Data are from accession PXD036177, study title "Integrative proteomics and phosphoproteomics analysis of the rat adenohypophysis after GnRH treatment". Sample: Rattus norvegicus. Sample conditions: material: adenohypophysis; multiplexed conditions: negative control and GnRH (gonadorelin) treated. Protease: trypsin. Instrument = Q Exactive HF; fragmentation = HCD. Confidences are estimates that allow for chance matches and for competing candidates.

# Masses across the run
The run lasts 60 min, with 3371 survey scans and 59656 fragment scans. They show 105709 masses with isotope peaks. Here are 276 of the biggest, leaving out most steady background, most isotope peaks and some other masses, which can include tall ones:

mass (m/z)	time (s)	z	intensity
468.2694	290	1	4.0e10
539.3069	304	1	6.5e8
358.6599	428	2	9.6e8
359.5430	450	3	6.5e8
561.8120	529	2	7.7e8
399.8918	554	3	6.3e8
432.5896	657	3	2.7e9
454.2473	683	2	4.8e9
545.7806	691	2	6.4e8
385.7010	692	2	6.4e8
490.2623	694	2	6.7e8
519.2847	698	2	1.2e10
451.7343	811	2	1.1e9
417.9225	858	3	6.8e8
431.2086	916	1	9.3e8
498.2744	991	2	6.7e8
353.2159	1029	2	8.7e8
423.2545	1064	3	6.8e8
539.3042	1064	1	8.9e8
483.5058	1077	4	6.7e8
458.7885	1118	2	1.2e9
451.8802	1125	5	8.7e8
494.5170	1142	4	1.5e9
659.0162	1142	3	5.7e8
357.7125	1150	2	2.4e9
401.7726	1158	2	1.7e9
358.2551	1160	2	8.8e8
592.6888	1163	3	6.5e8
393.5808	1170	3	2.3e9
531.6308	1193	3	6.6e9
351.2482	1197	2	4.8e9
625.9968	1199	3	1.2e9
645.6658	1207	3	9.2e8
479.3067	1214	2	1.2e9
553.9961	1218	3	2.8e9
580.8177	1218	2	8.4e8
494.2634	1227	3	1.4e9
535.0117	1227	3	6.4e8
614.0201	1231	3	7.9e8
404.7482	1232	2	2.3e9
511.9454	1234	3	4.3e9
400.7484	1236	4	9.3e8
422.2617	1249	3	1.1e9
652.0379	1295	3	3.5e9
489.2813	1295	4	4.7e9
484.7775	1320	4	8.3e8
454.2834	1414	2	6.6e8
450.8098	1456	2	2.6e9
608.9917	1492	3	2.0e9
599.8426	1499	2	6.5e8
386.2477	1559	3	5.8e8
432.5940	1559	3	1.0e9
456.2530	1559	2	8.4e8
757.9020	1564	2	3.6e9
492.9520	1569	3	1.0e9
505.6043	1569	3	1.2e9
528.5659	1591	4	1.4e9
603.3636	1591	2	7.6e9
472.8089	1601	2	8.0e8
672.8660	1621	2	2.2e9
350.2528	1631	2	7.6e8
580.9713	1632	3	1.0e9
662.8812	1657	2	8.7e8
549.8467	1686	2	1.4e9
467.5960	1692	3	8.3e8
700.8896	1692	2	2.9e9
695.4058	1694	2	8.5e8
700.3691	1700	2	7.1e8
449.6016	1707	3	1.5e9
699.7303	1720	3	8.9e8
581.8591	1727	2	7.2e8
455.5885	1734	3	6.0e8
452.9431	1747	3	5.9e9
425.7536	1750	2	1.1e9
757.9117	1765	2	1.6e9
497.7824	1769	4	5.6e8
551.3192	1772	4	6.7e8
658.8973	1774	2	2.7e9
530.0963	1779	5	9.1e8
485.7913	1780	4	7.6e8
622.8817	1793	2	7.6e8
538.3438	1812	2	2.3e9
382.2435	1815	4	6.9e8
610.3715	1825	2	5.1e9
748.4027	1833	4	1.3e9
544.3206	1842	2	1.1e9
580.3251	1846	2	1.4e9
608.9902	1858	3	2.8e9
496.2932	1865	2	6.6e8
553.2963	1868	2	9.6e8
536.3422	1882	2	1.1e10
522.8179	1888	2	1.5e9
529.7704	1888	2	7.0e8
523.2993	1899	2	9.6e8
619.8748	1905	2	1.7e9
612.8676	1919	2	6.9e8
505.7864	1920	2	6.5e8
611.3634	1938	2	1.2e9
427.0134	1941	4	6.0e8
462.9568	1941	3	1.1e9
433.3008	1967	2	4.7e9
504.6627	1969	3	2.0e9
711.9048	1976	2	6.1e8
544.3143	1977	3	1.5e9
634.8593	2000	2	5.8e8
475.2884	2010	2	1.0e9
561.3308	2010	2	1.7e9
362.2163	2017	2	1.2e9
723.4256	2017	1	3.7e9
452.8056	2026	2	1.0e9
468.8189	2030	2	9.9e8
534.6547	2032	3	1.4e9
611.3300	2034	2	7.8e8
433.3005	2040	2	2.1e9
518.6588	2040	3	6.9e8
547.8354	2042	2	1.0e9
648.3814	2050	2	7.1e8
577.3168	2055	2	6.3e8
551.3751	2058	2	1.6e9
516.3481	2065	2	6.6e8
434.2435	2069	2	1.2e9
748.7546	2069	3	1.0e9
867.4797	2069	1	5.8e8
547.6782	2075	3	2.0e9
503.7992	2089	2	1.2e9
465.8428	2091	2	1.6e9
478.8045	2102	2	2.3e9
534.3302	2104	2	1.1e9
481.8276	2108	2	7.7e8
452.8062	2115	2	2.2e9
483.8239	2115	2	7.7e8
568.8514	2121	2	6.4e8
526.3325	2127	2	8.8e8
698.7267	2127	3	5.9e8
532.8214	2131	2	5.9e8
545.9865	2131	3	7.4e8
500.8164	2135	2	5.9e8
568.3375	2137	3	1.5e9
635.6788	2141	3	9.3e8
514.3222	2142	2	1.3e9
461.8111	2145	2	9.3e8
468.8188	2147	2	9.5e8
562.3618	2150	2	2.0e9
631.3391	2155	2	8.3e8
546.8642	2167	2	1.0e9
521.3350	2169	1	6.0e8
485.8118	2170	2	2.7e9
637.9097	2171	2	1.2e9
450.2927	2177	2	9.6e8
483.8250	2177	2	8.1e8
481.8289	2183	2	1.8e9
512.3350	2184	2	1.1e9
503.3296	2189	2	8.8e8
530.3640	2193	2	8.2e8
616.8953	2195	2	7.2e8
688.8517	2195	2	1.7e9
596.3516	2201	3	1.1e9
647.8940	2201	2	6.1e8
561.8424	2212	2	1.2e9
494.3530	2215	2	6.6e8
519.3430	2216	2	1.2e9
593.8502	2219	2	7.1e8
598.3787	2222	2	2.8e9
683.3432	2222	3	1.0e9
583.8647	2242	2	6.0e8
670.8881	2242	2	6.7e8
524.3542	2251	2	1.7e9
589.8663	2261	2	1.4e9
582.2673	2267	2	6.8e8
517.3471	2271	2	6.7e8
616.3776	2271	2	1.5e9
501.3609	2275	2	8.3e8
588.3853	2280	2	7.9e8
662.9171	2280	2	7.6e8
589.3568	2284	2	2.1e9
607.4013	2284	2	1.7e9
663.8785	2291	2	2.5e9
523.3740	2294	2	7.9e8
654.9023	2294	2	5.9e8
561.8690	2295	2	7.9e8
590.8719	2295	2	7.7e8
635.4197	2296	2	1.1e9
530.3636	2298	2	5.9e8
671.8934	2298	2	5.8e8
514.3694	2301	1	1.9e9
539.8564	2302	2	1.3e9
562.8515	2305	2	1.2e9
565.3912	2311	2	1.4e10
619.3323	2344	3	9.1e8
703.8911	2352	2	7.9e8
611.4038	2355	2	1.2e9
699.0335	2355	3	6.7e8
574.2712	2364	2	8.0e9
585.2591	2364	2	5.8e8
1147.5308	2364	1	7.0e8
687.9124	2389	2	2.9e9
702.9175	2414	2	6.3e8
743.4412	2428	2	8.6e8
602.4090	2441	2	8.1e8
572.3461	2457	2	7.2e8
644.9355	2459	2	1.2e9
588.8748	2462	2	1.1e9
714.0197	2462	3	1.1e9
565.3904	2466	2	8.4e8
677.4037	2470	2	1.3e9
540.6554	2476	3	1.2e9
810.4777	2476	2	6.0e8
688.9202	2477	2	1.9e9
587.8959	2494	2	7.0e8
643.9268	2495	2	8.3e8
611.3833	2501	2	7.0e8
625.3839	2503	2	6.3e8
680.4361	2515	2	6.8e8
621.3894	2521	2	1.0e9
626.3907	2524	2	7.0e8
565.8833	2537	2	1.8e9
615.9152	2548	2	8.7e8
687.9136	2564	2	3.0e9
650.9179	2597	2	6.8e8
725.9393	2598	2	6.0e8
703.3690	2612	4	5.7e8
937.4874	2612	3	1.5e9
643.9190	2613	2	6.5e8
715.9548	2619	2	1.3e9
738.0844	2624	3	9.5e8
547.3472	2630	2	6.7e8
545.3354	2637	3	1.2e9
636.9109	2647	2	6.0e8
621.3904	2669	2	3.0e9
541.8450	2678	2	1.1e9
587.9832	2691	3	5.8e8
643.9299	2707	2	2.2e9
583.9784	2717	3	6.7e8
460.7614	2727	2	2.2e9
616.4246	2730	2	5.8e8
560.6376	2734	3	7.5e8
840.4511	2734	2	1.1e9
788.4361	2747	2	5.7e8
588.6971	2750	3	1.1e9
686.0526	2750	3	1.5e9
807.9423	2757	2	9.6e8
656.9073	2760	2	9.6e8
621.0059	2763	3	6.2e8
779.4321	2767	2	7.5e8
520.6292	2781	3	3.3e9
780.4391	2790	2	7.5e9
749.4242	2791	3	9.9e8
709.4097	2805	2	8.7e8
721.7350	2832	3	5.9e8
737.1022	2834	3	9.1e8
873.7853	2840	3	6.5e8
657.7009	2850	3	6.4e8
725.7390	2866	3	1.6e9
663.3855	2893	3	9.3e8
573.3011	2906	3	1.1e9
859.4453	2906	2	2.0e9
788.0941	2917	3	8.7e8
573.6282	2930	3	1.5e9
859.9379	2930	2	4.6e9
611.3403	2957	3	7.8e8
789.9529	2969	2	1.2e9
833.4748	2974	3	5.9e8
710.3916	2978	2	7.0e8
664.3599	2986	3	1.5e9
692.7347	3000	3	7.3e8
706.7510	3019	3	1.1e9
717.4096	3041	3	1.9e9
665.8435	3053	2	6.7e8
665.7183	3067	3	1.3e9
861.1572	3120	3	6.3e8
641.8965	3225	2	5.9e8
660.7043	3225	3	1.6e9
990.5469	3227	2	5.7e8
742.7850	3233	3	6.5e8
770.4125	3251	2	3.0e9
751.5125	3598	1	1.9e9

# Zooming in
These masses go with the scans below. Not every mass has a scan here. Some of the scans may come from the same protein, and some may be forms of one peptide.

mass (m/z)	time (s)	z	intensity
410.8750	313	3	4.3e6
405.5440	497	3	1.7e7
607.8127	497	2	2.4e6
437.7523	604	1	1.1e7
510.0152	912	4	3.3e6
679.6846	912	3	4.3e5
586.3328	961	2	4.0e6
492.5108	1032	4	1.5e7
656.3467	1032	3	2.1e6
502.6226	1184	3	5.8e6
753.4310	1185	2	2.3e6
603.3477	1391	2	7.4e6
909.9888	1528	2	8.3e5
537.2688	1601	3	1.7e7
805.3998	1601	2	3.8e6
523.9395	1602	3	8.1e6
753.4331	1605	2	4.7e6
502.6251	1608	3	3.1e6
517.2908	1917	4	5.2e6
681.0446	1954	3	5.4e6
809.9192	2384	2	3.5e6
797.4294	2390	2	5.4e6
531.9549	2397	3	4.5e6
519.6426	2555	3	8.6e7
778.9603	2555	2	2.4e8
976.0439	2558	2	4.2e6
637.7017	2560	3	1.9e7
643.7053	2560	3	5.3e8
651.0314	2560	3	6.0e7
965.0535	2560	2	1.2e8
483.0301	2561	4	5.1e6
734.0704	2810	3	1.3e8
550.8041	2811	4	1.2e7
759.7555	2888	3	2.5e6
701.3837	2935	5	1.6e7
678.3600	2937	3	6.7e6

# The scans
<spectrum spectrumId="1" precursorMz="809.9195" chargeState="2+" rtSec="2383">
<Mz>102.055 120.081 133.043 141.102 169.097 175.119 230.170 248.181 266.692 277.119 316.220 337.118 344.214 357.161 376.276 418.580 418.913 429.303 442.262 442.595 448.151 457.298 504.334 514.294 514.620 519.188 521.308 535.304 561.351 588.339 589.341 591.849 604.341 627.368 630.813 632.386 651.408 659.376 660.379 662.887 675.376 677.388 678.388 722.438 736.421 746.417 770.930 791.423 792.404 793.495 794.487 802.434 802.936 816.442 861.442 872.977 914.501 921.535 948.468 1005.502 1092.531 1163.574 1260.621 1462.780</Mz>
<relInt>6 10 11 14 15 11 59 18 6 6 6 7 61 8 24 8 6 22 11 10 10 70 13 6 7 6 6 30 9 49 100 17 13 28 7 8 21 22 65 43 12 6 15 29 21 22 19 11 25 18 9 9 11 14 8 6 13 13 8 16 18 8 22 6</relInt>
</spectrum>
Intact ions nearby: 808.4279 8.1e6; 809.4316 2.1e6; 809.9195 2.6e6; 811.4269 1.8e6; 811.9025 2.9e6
Proposed sequence: (+229.16)-EPASGSDAASIQTR (fairly confident)
From: Complex I assembly factor ACAD9, mitochondrial (Acad9, B1WC61)
Labelled peaks:
ion	m/z
immonium E	102.06
y1	175.12
tag ion	230.17
y5	604.34
y13(2+)	630.81
y6	675.38
y7	746.42
y8	861.44
y9	948.47
y10	1005.50
y11	1092.53
y12	1163.57
y13	1260.62

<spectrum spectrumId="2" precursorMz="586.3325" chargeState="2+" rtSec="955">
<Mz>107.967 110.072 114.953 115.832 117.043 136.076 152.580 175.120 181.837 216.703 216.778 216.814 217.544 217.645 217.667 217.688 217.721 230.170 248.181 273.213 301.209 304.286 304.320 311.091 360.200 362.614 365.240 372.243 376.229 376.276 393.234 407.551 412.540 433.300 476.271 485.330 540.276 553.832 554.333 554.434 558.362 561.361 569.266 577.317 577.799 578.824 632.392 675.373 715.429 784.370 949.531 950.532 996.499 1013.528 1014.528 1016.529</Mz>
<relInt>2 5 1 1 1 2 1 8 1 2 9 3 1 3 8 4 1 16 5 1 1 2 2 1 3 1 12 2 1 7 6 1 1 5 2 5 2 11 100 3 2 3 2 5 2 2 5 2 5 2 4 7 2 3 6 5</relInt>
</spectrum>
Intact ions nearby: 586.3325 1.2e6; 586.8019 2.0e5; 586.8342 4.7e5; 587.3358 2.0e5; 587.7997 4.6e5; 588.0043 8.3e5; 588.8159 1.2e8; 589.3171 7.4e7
Proposed sequence: unassigned

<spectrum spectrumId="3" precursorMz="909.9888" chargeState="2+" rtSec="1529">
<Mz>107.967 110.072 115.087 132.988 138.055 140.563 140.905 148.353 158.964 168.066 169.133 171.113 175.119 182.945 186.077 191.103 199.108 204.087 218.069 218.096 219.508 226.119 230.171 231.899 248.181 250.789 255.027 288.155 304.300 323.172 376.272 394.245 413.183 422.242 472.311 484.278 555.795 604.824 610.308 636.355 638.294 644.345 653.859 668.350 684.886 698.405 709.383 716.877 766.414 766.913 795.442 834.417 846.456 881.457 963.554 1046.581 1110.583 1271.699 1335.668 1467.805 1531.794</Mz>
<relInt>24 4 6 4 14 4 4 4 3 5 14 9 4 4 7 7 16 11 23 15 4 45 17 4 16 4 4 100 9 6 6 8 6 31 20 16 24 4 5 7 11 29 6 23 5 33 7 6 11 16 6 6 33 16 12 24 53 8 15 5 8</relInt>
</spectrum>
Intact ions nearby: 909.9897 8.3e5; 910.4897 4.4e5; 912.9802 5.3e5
Proposed sequence: GGK(+229.16)PEPPAM(+15.99)PQPVPTA (confident)
From: Small ribosomal subunit protein uS3 (Rps3, P62909)
Labelled peaks:
ion	m/z
internal-PT-CO	171.11
y2	191.10
internal-PT	199.11
internal-PQ	226.12
tag ion	230.17
y3	288.16
internal-PQP	323.17
internal-PPAM(+15.99)	413.18
internal-PQPV	422.24
b3	472.31
y5	484.28
b9(2+)	555.80
internal-PPAM(+15.99)PQ	638.29
b11(2+)	668.35
b5	698.41
y7	709.38
b12(2+)	716.88
b13(2+)	766.41
b13(2+) 13C	766.91
b6	795.44
y15(2+)	881.46
b8	963.55
b9-CH4SO	1046.58
b9	1110.58
b11-CH4SO	1271.70
b11	1335.67
b13	1531.79

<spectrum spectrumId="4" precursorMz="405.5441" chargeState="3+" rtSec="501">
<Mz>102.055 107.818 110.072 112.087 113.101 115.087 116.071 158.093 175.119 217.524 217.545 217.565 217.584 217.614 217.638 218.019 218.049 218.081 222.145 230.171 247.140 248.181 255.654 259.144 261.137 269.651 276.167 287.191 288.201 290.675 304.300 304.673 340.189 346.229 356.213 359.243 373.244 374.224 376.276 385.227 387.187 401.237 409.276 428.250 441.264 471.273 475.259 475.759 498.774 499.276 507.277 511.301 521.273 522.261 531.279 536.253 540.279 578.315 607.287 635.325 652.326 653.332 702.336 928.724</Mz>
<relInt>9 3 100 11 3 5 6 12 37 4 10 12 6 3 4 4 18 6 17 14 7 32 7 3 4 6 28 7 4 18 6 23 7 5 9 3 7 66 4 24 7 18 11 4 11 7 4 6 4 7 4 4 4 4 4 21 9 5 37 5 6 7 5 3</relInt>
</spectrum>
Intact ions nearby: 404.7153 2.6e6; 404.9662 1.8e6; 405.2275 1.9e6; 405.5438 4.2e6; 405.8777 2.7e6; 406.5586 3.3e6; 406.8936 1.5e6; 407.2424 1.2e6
Proposed sequence: (+229.16)-GSPHAMETR (confident)
From: Prefoldin subunit 3 (Vbp1, A6KU95)
Labelled peaks:
ion	m/z
immonium E	102.06
immonium H	110.07
immonium R-NH3	112.09
y1-NH3	158.09
y1	175.12
tag ion	230.17
y2-NH3	259.14
y2	276.17
b1	287.19
b4(2+)	304.67
b5(2+)	340.19
a2	346.23
b2-H2O	356.21
b2	374.22
b3	471.27
y4	536.25
y5	607.29

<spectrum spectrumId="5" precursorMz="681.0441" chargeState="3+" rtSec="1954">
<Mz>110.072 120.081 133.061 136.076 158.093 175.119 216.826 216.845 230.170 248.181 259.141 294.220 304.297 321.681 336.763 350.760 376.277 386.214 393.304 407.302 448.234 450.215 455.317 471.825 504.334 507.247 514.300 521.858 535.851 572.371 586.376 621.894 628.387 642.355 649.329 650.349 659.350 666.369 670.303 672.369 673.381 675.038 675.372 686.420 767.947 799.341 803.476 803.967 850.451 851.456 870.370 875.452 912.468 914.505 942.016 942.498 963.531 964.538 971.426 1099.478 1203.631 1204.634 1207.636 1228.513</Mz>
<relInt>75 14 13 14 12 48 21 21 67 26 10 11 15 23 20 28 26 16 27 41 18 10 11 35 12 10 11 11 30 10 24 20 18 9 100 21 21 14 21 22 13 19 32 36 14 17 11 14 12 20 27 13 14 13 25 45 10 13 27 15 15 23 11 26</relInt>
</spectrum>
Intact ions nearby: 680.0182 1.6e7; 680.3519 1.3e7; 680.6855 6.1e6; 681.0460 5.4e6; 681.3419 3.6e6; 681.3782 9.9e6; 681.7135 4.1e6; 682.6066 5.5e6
Proposed sequence: (+229.16)-K(+229.16)LIEQTAEYAC(+57.02)TR (confident)
From: Complex I assembly factor ACAD9, mitochondrial (Acad9, B1WC61)
Labelled peaks:
ion	m/z
immonium Y	136.08
y1-NH3	158.09
y1	175.12
tag ion	230.17
y2-NH3	259.14
b1(2+)	294.22
b2(2+)	350.76
b3(2+)	407.30
b4(2+)	471.83
b5(2+)	535.85
b6(2+)	586.38
b7(2+)	621.89
y5	670.30
precursor-H2O(3+)	675.04
precursor-NH3(3+)	675.37
b8(2+)	686.42
b9(2+)	767.95
y6	799.34
b10(2+)	803.48
y7	870.37
y8	971.43
y9	1099.48
y10	1228.51

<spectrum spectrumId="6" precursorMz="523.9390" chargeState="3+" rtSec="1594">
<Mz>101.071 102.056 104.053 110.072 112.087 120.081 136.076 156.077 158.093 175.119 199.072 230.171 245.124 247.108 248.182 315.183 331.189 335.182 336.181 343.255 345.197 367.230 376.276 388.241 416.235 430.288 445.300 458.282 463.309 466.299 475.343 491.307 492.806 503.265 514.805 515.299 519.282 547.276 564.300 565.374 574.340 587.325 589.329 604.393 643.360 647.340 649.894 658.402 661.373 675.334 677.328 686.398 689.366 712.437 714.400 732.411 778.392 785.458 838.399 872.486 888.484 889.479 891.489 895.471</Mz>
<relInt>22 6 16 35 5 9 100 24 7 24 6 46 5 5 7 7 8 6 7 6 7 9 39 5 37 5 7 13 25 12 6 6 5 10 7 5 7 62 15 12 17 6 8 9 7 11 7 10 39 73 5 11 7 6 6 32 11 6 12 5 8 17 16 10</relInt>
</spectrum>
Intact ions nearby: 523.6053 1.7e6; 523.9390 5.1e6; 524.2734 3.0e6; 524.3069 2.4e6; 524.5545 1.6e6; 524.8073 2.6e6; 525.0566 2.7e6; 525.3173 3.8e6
Proposed sequence: (+229.16)-DAMQYASE(-18.01)SK(+229.16) (tentative); (+229.16)-DAMQYAS(-18.01)ESK(+229.16) (tentative)
The fragments leave the site open.
From: Clathrin heavy chain 1 (Cltc, P11442)
Labelled peaks (top candidate):
ion	m/z
immonium Q	101.07
immonium M	104.05
immonium Y	136.08
internal-SE(-18.01)	199.07
tag ion	230.17
y4(2+)	331.19
b1	345.20
y1	376.28
a2	388.24
b2	416.24
y2-H2O	445.30
y2	463.31
y7-H2O(2+)	503.27
a3	519.28
b3	547.28
y3	574.34
y4-H2O	643.36
a4	647.34
y4	661.37
b4	675.33
y5-H2O	714.40
y5	732.41
b5	838.40
y6	895.47

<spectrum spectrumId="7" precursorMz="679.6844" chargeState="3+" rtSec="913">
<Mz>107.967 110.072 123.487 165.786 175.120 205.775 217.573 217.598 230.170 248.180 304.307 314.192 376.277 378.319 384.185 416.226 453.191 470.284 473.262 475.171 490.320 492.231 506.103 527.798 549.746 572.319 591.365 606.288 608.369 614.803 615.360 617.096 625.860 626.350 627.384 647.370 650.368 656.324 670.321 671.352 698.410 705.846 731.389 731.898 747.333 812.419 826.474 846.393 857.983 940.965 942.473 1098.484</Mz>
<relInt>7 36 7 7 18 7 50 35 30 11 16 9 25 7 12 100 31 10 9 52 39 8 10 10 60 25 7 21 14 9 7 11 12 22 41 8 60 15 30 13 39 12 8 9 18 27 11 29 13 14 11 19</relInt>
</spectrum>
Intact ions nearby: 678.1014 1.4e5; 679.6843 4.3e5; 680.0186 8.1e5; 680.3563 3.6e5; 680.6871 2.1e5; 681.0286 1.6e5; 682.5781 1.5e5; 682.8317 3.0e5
Proposed sequence: (+229.16)-QDNC(+57.02)VHDLQAHNK(+229.16) (confident)
From: a variant or close relative of TBL1X/Y related 1 (Tbl1x, A0A0G2JY80)
Labelled peaks:
ion	m/z
immonium H	110.07
tag ion	230.17
y3(2+)	314.19
y1	376.28
y6(2+)	470.28
b2	473.26
y2	490.32
b6(2+)	492.23
y7(2+)	527.80
b7(2+)	549.75
b8(2+)	606.29
y3	627.38
b9(2+)	670.32
y4	698.41
b10(2+)	705.85
b4	747.33
y5	826.47
b5	846.39
b7	1098.48

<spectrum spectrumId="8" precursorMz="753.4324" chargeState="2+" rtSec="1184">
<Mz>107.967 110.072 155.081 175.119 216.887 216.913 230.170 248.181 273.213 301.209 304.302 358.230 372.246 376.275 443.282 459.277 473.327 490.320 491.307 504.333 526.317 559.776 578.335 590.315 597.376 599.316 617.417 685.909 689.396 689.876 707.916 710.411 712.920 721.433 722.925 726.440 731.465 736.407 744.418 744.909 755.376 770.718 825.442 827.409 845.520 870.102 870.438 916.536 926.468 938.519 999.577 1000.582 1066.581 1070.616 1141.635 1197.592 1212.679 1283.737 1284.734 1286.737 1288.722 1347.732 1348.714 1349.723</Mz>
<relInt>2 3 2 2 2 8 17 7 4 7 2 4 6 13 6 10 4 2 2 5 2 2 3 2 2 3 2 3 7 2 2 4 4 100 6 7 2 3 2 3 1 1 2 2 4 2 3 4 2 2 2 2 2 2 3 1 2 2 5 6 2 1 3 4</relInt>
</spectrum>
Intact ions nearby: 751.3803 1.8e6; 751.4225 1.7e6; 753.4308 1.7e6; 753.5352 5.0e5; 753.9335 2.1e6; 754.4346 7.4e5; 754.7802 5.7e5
Proposed sequence: (+229.16)-AAAM(+15.99)ANNLQK(+229.16) (confident)
From: RNA-binding protein 39 (Rbm39, Q5BJP4)
Labelled peaks:
ion	m/z
tag ion	230.17
a1	273.21
b1	301.21
b2	372.25
y1	376.28
b3	443.28
y2	504.33
b4-CH4SO	526.32
b4	590.32
y3	617.42
precursor-CH4SO(2+)	721.43
y4	731.47
precursor-H2O(2+)	744.42
precursor-NH3(2+)	744.91
b7-CH4SO	825.44
y5	845.52
y6	916.54
b8-CH4SO	938.52
y7-CH4SO	999.58
y7-CH4SO 13C	1000.58
b9-CH4SO	1066.58
y8-CH4SO	1070.62

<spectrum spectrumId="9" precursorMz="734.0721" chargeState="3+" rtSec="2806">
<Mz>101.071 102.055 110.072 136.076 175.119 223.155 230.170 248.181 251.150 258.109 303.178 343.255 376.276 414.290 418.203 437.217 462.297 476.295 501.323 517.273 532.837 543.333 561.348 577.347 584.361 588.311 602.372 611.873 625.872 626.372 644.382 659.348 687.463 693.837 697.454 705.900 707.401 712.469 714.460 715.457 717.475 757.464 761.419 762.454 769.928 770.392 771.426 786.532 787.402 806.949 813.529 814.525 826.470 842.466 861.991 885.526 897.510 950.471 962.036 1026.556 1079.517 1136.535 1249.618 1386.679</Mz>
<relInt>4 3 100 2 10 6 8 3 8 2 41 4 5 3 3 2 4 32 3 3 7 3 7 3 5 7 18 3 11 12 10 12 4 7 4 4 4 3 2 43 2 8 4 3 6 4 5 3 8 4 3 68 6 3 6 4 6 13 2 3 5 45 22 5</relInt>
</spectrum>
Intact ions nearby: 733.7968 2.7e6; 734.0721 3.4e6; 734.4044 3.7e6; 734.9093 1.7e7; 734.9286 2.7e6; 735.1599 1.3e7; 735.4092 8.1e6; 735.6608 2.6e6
Proposed sequence: (+229.16)-LASTLVHLGEYQAAVDGAR (confident)
From: Clathrin heavy chain 1 (Cltc, P11442)
Labelled peaks:
ion	m/z
immonium Q	101.07
immonium E	102.06
immonium H	110.07
immonium Y	136.08
y1	175.12
internal-HL-CO	223.16
tag ion	230.17
internal-HL	251.15
y3	303.18
b1	343.26
b2	414.29
y4	418.20
internal-HLGE	437.22
b7(2+)	476.30
b3	501.32
y5	517.27
b8(2+)	532.84
b9(2+)	561.35
b4-H2O	584.36
y6	588.31
b4	602.37
b10(2+)	625.87
b10(2+) 13C	626.37
y7	659.35
a5	687.46
y13(2+)	693.84
b11(2+)	707.40
b5	715.46
b12(2+)	771.43
a6	786.53
y8	787.40
b13(2+)	806.95
b6	814.53
b14(2+)	842.47
y9	950.47
y10	1079.52
y11	1136.54
y12	1249.62
y13	1386.68
Further peaks fit a co-eluting peptide: (+229.16)-LEATLQEEAAIQQEHLEELK(+229.16)R (4+), giving b3 543.33, b4 644.38, b5 757.46, b6 885.53

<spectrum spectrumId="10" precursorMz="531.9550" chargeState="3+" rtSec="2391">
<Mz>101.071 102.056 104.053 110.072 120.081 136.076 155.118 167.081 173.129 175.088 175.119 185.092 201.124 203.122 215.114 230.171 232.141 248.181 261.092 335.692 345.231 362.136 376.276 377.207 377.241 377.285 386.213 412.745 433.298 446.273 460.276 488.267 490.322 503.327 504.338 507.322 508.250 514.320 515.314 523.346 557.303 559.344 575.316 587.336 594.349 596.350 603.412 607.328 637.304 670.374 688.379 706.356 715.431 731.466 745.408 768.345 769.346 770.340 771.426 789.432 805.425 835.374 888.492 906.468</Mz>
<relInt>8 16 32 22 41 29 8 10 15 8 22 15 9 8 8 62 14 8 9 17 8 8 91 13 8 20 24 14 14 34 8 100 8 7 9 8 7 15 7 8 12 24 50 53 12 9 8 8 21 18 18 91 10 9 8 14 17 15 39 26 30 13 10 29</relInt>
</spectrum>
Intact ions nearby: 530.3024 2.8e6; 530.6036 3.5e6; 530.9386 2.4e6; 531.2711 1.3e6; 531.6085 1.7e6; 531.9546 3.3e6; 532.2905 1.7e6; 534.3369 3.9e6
Proposed sequence: (+229.16)-SGNVTTVMETIGR (confident)
From: Complex I assembly factor ACAD9, mitochondrial (Acad9, B1WC61)
Labelled peaks:
ion	m/z
immonium E	102.06
immonium M	104.05
internal-VT-CO	173.13
y1	175.12
internal-VT	201.12
y2-NH3	215.11
tag ion	230.17
y2	232.14
internal-ME	261.09
internal-MET	362.14
y4	446.27
a3	460.28
b3	488.27
y5-H2O	557.30
a4	559.34
y5	575.32
b4	587.34
b5-H2O	670.37
b5	688.38
y6	706.36
b6-H2O	771.43
b6	789.43
y7	805.43
b7	888.49
y8	906.47

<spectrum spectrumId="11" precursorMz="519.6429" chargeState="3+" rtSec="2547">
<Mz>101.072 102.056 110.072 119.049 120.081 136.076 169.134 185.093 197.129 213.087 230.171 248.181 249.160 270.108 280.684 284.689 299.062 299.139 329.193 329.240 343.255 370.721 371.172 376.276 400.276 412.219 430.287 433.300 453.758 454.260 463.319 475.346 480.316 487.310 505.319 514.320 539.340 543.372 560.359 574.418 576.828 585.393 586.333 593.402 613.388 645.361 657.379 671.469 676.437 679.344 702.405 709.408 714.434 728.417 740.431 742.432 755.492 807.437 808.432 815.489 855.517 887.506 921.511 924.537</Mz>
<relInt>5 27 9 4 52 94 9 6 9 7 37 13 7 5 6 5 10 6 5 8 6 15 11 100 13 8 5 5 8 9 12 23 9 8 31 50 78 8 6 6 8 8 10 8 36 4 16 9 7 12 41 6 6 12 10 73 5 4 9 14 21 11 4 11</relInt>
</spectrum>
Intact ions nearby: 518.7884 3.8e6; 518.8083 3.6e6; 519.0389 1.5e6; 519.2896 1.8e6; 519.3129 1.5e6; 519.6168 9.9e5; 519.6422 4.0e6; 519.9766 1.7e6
Proposed sequence: (+229.16)-VANVELYYK(+229.16) (confident)
From: Clathrin heavy chain 1 (Cltc, P11442)
Labelled peaks:
ion	m/z
immonium E	102.06
immonium Y	136.08
tag ion	230.17
b1	329.24
y1	376.28
b2	400.28
b3	514.32
y2	539.34
a4	585.39
b4	613.39
y3	702.41
a5	714.43
b5	742.43
y4	815.49
b6	855.52
Further peaks fit a co-eluting peptide: (+229.16)-LSLTQDPVVK(+229.16) (3+), giving b2 430.29, y2 475.35, b3 543.37, y3 574.42, y4 671.47, b6 887.51

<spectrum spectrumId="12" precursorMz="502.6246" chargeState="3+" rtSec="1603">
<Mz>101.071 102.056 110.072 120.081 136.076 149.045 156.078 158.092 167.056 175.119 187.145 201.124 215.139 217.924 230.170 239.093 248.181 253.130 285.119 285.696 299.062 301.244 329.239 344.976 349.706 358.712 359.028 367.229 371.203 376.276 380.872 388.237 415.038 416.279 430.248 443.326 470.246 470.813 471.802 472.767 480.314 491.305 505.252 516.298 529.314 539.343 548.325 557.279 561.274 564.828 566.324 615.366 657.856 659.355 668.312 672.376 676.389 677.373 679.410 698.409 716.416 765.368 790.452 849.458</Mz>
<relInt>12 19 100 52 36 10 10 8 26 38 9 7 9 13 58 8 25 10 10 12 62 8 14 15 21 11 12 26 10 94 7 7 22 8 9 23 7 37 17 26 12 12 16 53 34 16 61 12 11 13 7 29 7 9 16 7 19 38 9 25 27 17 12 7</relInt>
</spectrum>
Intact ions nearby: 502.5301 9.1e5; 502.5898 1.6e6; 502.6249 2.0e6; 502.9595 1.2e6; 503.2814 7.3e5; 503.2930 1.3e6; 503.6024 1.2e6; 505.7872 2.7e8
Proposed sequence: (+229.16)-ASQVTLEGDK(+229.16) (confident)
From: Electron transfer flavoprotein subunit beta (Etfb, Q68FU3)
Labelled peaks:
ion	m/z
immonium Q	101.07
immonium E	102.06
tag ion	230.17
y1	376.28
b2	388.24
y2	491.31
b3	516.30
y3	548.33
b4	615.37
y4-H2O	659.36
y4	677.37
b5-H2O	698.41
b5	716.42
y5	790.45

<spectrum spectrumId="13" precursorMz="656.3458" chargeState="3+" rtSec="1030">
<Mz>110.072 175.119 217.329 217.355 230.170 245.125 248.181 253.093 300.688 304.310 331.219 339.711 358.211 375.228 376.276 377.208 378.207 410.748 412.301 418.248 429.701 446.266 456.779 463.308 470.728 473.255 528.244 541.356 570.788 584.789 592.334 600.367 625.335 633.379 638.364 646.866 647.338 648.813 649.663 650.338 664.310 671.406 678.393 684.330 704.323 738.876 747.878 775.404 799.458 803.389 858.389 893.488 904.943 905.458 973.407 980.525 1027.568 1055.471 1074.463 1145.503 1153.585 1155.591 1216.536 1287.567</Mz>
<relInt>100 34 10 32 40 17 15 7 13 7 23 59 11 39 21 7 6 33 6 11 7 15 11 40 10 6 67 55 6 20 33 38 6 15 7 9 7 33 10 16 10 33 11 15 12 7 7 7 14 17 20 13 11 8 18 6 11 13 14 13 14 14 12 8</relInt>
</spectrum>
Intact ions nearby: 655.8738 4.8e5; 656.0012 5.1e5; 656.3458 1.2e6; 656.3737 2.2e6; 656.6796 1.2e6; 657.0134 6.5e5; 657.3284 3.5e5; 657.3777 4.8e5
Proposed sequence: (+229.16)-QDAC(+57.02)VHDLQAHSK(+229.16) (confident)
From: TBL1X/Y related 1 (Tbl1x, A0A0G2JY80)
Labelled peaks:
ion	m/z
immonium H	110.07
tag ion	230.17
internal-HD	253.09
y3(2+)	300.69
y1	376.28
y6(2+)	456.78
y2	463.31
b6(2+)	470.73
b2	473.26
b7(2+)	528.24
b8(2+)	584.79
y3	600.37
b9(2+)	648.81
precursor-H2O(3+)	650.34
y4	671.41
b10(2+)	684.33
b4	704.32
y11-H2O(2+)	738.88
y11(2+)	747.88
y5	799.46
b5	803.39
y7	1027.57
b7	1055.47

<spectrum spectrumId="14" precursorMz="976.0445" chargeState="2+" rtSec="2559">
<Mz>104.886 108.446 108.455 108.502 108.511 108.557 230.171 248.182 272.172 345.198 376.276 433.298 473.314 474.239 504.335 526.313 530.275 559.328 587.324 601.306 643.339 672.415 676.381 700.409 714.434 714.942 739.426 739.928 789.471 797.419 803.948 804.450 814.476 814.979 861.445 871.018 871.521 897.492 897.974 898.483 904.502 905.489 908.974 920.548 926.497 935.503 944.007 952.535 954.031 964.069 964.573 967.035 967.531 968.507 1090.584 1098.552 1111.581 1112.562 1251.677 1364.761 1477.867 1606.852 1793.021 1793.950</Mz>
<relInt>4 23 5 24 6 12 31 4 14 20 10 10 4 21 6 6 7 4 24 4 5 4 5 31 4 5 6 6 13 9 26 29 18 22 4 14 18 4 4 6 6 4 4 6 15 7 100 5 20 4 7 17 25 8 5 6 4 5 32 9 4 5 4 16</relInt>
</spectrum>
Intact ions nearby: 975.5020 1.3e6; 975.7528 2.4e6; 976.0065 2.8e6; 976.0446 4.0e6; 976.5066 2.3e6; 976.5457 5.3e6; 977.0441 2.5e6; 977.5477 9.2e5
Proposed sequence: (+229.16)-DEILPTTPISEQK(+229.16) plus a sodium ion in place of a proton (+21.982 Da), site not determined (fairly confident)
From: Small ribosomal subunit protein uS3 (Rps3, P62909)
Labelled peaks:
ion	m/z
tag ion	230.17
b1	345.20
y1	376.28
b2	474.24
y2	504.34
a3	559.33
b3	587.32
a4	672.42
b4	700.41
y11(2+)	739.43
y11(2+) 13C	739.93
y12(2+)	803.95
y12(2+) 13C	804.45
y6-NH3	935.50
y6	952.54
precursor-H2O(2+)	967.04
precursor-NH3(2+)	967.53
y9	1251.68
y10	1364.76

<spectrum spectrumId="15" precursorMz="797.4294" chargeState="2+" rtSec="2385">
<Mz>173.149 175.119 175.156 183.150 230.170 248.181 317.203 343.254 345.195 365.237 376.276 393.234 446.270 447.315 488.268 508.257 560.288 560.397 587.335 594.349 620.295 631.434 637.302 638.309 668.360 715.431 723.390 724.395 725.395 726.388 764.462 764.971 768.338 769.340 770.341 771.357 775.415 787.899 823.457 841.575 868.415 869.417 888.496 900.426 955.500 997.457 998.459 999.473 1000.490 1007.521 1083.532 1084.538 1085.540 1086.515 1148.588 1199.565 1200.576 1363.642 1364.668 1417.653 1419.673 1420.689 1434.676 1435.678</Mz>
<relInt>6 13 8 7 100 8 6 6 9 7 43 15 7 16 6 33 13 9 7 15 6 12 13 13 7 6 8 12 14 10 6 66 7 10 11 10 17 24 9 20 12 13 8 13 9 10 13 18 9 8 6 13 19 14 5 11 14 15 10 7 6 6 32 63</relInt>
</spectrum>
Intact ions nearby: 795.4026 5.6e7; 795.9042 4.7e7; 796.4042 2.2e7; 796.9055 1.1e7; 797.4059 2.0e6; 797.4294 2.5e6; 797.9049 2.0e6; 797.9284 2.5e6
The same neutral mass as scan 10, at another charge and at about the same time. The peaks in common include that scan's b3, b4, b7, y1 and y4.
Proposed sequence: (+229.16)-SGNVTTVMETIGR (fairly confident)
From: Complex I assembly factor ACAD9, mitochondrial (Acad9, B1WC61)
Labelled peaks:
ion	m/z
y1	175.12
tag ion	230.17
b1	317.20
y4	446.27
b3	488.27
b4	587.34
b7	888.50
y9	1007.52
b9	1148.59

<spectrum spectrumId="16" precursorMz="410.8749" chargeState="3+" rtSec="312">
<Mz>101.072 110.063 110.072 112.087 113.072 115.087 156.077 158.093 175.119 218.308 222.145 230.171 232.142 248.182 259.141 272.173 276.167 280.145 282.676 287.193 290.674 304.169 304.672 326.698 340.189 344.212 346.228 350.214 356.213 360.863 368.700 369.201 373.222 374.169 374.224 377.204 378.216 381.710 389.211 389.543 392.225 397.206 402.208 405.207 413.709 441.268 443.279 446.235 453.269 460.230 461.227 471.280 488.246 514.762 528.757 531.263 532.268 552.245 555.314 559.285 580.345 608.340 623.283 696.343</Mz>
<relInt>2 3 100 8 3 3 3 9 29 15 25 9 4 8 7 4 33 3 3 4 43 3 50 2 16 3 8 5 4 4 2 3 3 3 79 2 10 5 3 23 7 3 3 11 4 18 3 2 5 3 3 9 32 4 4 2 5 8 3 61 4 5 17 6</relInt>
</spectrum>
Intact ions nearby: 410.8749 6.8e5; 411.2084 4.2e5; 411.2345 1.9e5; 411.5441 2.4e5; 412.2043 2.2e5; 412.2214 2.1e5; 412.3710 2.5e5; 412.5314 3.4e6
Relative to scan 4, this peptide measures about 15.99 Da heavier. Shared peaks include that scan's b1, b2, b3, b4(2+), b5(2+), y1 and y2. Moved by the same mass: that scan's y4 to 552.25, y5 to 623.28.
Proposed sequence: (+229.16)-GSPHAM(+15.99)ETR (confident)
From: Prefoldin subunit 3 (Vbp1, A6KU95)
Labelled peaks:
ion	m/z
immonium H	110.07
immonium R-NH3	112.09
y1-NH3	158.09
y1	175.12
tag ion	230.17
y2-NH3	259.14
y2	276.17
b1	287.19
b4(2+)	304.67
b5(2+)	340.19
a2	346.23
b2-H2O	356.21
b2	374.22
precursor-CH4SO(3+)	389.54
y3	405.21
b6(2+)	413.71
a3	443.28
b3-H2O	453.27
b3	471.28
y4-CH4SO	488.25
b8(2+)	528.76
y4	552.25
y5-CH4SO	559.29
a4	580.35
b4	608.34
y5	623.28
y6-CH4SO	696.34

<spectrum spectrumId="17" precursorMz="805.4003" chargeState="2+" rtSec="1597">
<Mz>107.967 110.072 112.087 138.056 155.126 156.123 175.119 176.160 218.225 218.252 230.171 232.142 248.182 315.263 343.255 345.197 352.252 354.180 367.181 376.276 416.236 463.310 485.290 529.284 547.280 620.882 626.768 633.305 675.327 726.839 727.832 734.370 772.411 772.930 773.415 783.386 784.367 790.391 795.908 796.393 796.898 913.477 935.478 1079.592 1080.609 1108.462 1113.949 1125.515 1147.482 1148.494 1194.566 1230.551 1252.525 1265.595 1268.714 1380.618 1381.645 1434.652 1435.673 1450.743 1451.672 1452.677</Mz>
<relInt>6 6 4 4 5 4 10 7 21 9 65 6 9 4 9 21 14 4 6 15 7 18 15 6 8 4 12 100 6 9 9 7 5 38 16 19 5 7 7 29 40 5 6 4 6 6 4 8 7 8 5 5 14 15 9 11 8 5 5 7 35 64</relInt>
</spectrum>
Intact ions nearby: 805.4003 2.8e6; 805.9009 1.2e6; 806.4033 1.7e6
Proposed sequence: (+229.16)-DAMQYASESK(+229.16) plus a sodium ion in place of a proton (+21.982 Da), site not determined (fairly confident)
From: Clathrin heavy chain 1 (Cltc, P11442)
Labelled peaks:
ion	m/z
tag ion	230.17
b1	345.20
y1	376.28
b2	416.24
y2	463.31
b3	547.28
y9(2+)	633.31
b4	675.33
y5	772.41
precursor-H2O(2+)	796.39
precursor-NH3(2+)	796.90
y6	935.48
b8	1147.48
b8 13C	1148.49
y8	1194.57
y9	1265.60

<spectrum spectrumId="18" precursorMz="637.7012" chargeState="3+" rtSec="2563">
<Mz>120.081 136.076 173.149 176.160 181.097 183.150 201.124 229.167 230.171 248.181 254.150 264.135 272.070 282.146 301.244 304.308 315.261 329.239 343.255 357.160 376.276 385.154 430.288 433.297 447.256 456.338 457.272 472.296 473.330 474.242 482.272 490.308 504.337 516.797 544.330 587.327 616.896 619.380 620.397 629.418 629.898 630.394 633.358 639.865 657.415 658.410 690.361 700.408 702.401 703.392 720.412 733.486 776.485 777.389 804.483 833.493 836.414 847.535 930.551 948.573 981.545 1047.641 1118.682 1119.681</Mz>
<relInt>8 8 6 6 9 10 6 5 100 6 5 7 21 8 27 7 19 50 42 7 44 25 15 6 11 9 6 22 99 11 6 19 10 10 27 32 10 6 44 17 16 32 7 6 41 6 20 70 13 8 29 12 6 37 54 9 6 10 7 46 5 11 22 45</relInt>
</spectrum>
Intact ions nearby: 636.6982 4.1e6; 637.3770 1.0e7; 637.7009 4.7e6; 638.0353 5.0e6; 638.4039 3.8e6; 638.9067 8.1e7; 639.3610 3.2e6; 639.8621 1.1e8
Proposed sequence: unknown

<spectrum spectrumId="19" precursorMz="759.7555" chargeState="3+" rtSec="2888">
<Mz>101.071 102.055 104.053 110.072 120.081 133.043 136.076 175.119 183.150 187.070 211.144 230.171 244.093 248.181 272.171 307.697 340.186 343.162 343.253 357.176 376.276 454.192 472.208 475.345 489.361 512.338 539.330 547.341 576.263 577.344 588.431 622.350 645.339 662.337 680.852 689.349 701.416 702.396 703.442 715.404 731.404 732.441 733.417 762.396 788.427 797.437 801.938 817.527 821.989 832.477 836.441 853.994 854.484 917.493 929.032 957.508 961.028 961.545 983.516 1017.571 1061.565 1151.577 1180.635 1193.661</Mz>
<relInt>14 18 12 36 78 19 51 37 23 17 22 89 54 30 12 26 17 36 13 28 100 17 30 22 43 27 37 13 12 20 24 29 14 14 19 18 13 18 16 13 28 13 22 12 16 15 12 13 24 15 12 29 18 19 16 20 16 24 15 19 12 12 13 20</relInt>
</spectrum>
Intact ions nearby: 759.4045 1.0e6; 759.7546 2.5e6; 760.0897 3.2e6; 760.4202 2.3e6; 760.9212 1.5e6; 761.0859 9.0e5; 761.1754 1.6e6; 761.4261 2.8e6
Proposed sequence: (+42.01)-SGGLDVLQM(+15.99)K(+229.16)EEDVLK(+229.16) (confident)
From: Small ribosomal subunit protein uS2 (Rpsa, P38983)
Labelled peaks:
ion	m/z
immonium Q	101.07
a1	102.06
immonium M	104.05
b2	187.07
tag ion	230.17
b3	244.09
internal-GGLD	343.16
b4	357.18
y1	376.28
b5-H2O	454.19
b5	472.21
y2	489.36
y3	588.43
y8-CH4SO(2+)	701.42
y4	703.44
y8(2+)	733.42
internal-QM(+15.99)K(+229.16)E	762.40
y9(2+)	797.44
y10-CH4SO(2+)	821.99
y10(2+)	853.99
y12(2+)	961.03
y6	961.55
y13(2+)	1017.57

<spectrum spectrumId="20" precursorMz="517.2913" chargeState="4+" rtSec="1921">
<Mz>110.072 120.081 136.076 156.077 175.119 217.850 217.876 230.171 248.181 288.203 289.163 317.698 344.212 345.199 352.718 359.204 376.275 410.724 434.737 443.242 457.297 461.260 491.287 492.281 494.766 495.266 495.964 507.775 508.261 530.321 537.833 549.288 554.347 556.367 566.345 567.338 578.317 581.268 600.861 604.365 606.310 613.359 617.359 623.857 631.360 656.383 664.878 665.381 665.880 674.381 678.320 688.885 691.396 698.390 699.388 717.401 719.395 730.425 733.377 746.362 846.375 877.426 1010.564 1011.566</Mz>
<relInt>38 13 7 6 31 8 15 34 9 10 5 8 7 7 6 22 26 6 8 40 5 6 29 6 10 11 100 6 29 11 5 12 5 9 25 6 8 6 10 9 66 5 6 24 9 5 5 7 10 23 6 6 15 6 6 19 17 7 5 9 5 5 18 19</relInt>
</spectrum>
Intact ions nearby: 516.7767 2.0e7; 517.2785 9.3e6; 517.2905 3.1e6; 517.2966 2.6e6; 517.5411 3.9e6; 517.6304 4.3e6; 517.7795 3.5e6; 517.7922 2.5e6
Proposed sequence: (+229.16)-DFGGITN(+0.98)GK(+229.16)PEDK(+229.16) (fairly confident)
From: Complex I assembly factor ACAD9, mitochondrial (Acad9, B1WC61)
Labelled peaks:
ion	m/z
immonium F	120.08
tag ion	230.17
b1	345.20
y4(2+)	359.20
y1	376.28
y5(2+)	537.83
b3	549.29
y6(2+)	566.35
a4	578.32
b4	606.31
y7(2+)	623.86
internal-TN(+0.98)GK(+229.16)	631.36
y8-H2O(2+)	665.38
y8-H2O(2+) 13C	665.88
y8(2+)	674.38
a5	691.40
y4-H2O	699.39
y4	717.40
b5	719.40

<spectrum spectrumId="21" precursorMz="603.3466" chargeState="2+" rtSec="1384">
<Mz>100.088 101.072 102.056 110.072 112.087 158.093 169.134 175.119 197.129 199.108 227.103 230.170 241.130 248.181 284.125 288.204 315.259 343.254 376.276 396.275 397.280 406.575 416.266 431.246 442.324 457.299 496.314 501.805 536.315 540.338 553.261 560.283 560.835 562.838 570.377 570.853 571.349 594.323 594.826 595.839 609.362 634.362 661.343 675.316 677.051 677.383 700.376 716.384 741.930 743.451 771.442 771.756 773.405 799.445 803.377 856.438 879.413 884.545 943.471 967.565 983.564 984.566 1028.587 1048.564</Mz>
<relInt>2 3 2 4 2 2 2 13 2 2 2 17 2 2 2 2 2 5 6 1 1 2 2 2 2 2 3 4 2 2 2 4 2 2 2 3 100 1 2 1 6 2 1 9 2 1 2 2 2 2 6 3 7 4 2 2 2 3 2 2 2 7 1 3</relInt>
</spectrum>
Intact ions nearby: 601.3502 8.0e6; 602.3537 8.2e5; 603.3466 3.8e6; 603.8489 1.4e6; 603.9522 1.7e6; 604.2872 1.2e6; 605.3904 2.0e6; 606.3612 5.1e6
Proposed sequence: (+229.16)-LVQSNLM(+15.99)R (fairly confident)
From: Conserved oligomeric Golgi complex subunit 4 (Cog4, A6IZ72)
Labelled peaks:
ion	m/z
immonium Q	101.07
immonium R-NH3	112.09
y1-NH3	158.09
y1	175.12
tag ion	230.17
a1	315.26
b1	343.25
b2	442.32
b3	570.38
precursor-CH4SO(2+)	571.35
precursor-NH3(2+)	594.83
y6-CH4SO	700.38
b5	771.44
y7-CH4SO	799.45
b6	884.55

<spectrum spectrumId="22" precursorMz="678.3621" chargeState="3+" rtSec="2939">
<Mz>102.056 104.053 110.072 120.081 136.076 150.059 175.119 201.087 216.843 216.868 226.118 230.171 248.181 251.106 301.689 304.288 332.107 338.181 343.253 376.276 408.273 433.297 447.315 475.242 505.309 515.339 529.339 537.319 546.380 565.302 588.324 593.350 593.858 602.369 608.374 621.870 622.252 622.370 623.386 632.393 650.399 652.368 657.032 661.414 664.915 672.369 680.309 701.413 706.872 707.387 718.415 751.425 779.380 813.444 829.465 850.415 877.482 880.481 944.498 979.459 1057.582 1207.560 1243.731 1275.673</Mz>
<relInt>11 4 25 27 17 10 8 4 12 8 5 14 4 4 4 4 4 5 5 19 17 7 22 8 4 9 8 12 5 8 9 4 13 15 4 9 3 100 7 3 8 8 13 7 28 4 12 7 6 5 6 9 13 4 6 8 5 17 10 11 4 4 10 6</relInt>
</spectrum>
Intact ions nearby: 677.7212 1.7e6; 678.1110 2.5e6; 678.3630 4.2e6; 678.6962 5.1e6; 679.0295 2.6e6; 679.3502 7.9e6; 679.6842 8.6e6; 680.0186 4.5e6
Proposed sequence: (+229.16)-GFAFVEFESEDVAK(+229.16) (confident)
From: MKI67 FHA domain-interacting nucleolar phosphoprotein (Nifk, Q5RJM0)
Labelled peaks:
ion	m/z
immonium E	102.06
immonium F	120.08
tag ion	230.17
y1	376.28
y2	447.32
y3	546.38
b4	652.37
y4	661.41
precursor-H2O(3+)	672.37
b5	751.43
y6	877.48
b6	880.48

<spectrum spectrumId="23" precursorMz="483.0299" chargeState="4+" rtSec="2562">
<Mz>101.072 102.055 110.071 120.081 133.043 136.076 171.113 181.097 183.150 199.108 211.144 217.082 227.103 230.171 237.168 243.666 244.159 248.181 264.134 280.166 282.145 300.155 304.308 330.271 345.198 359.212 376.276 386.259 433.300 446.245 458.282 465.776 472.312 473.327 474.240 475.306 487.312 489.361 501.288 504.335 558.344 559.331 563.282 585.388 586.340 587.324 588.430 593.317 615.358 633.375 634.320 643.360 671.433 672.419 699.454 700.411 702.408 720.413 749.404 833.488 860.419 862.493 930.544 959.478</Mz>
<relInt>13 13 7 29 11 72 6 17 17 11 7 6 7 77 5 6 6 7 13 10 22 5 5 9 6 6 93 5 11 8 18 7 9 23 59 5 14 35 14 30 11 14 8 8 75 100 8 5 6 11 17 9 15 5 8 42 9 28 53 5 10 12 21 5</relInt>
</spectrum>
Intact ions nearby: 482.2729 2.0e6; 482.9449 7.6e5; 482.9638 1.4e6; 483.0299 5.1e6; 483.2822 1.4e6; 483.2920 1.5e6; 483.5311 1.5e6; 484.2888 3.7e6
Compared with scan 14, the neutral mass is about 21.98 Da lighter. Shared peaks include scan 14's b1, b2, b3, b4, y1 and y2. Moved by the same mass: scan 14's y6 to 930.54.
Proposed sequence: (+229.16)-DEILPTTPISEQK(+229.16) (confident)
From: Small ribosomal subunit protein uS3 (Rps3, P62909)
Labelled peaks:
ion	m/z
immonium Q	101.07
immonium E	102.06
tag ion	230.17
y2-NH3(2+)	244.16
internal-PTT-H2O	282.15
internal-PTT	300.16
b1	345.20
y1	376.28
a2	446.25
y6(2+)	465.78
b2	474.24
y2-NH3	487.31
y2	504.34
a3	559.33
b3	587.32
y9(2+)	615.36
y3	633.38
a4	672.42
b4	700.41
y4-H2O	702.41
y4	720.41
y5	833.49
y6	930.54

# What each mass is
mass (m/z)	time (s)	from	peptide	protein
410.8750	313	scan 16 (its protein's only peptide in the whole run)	(+229.16)-GSPHAM(+15.99)ETR	Vbp1 (rests on one peptide)
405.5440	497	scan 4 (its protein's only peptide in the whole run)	(+229.16)-GSPHAMETR	Vbp1 (rests on one peptide)
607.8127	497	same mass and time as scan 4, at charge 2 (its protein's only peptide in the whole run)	(+229.16)-GSPHAMETR	Vbp1 (rests on one peptide)
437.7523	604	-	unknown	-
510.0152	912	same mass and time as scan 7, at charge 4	(+229.16)-QDNC(+57.02)VHDLQAHNK(+229.16)	a variant or close relative of Tbl1x
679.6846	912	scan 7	(+229.16)-QDNC(+57.02)VHDLQAHNK(+229.16)	a variant or close relative of Tbl1x
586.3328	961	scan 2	unknown	-
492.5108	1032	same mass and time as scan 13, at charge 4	(+229.16)-QDAC(+57.02)VHDLQAHSK(+229.16)	Tbl1x
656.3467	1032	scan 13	(+229.16)-QDAC(+57.02)VHDLQAHSK(+229.16)	Tbl1x
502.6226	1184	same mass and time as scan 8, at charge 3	(+229.16)-AAAM(+15.99)ANNLQK(+229.16)	Rbm39
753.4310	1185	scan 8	(+229.16)-AAAM(+15.99)ANNLQK(+229.16)	Rbm39
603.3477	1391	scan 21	(+229.16)-LVQSNLM(+15.99)R	Cog4
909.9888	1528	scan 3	GGK(+229.16)PEPPAM(+15.99)PQPVPTA	Rps3
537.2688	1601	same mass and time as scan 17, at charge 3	(+229.16)-DAMQYASESK(+229.16), carrying a sodium ion in place of a proton (+21.982 Da) at an undetermined site	Cltc
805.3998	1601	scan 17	(+229.16)-DAMQYASESK(+229.16) + a sodium ion in place of a proton (+21.982 Da) (site open)	Cltc
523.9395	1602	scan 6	(+229.16)-DAMQYASE(-18.01)SK(+229.16) (site uncertain)	Cltc
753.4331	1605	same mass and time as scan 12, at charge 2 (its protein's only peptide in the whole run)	(+229.16)-ASQVTLEGDK(+229.16)	Etfb (rests on one peptide)
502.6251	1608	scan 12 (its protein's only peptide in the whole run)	(+229.16)-ASQVTLEGDK(+229.16)	Etfb (rests on one peptide)
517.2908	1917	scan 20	(+229.16)-DFGGITN(+0.98)GK(+229.16)PEDK(+229.16)	Acad9
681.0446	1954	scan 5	(+229.16)-K(+229.16)LIEQTAEYAC(+57.02)TR	Acad9
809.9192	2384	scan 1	(+229.16)-EPASGSDAASIQTR	Acad9
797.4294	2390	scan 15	(+229.16)-SGNVTTVMETIGR	Acad9
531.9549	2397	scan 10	(+229.16)-SGNVTTVMETIGR	Acad9
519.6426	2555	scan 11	(+229.16)-VANVELYYK(+229.16)	Cltc
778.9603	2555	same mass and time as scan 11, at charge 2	(+229.16)-VANVELYYK(+229.16)	Cltc
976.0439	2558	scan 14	(+229.16)-DEILPTTPISEQK(+229.16) with a sodium ion in place of a proton (+21.982 Da) (unlocalised)	Rps3
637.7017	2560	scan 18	unknown	-
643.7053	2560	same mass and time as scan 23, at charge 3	(+229.16)-DEILPTTPISEQK(+229.16)	Rps3
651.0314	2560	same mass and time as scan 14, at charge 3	(+229.16)-DEILPTTPISEQK(+229.16) plus a sodium ion in place of a proton (+21.982 Da), site not determined	Rps3
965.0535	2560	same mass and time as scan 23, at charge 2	(+229.16)-DEILPTTPISEQK(+229.16)	Rps3
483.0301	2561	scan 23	(+229.16)-DEILPTTPISEQK(+229.16)	Rps3
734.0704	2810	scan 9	(+229.16)-LASTLVHLGEYQAAVDGAR	Cltc
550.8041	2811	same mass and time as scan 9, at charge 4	(+229.16)-LASTLVHLGEYQAAVDGAR	Cltc
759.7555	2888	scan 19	(+42.01)-SGGLDVLQM(+15.99)K(+229.16)EEDVLK(+229.16)	Rpsa
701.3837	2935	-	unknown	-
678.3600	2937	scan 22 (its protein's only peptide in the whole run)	(+229.16)-GFAFVEFESEDVAK(+229.16)	Nifk (rests on one peptide)

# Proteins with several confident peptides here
- Scans 1, 5, 10, 15 and 20: 4 peptides of Complex I assembly factor ACAD9, mitochondrial (Acad9, B1WC61). These scans cover residues 186-199, 254-266, 321-333 and 461-473 of its 625 residues.
- Scans 3, 14 and 23: 2 peptides of Small ribosomal subunit protein uS3 (Rps3, P62909). These scans cover residues 215-243 of its 243 residues.
- Scans 6, 9, 11 and 17: 3 peptides of Clathrin heavy chain 1 (Cltc, P11442). These scans cover residues 1227-1245, 1398-1406 and 1536-1545 of its 1675 residues.
- Scans 7 and 13: 2 peptides of TBL1X/Y related 1 (Tbl1x, A0A0G2JY80) or of its close relatives.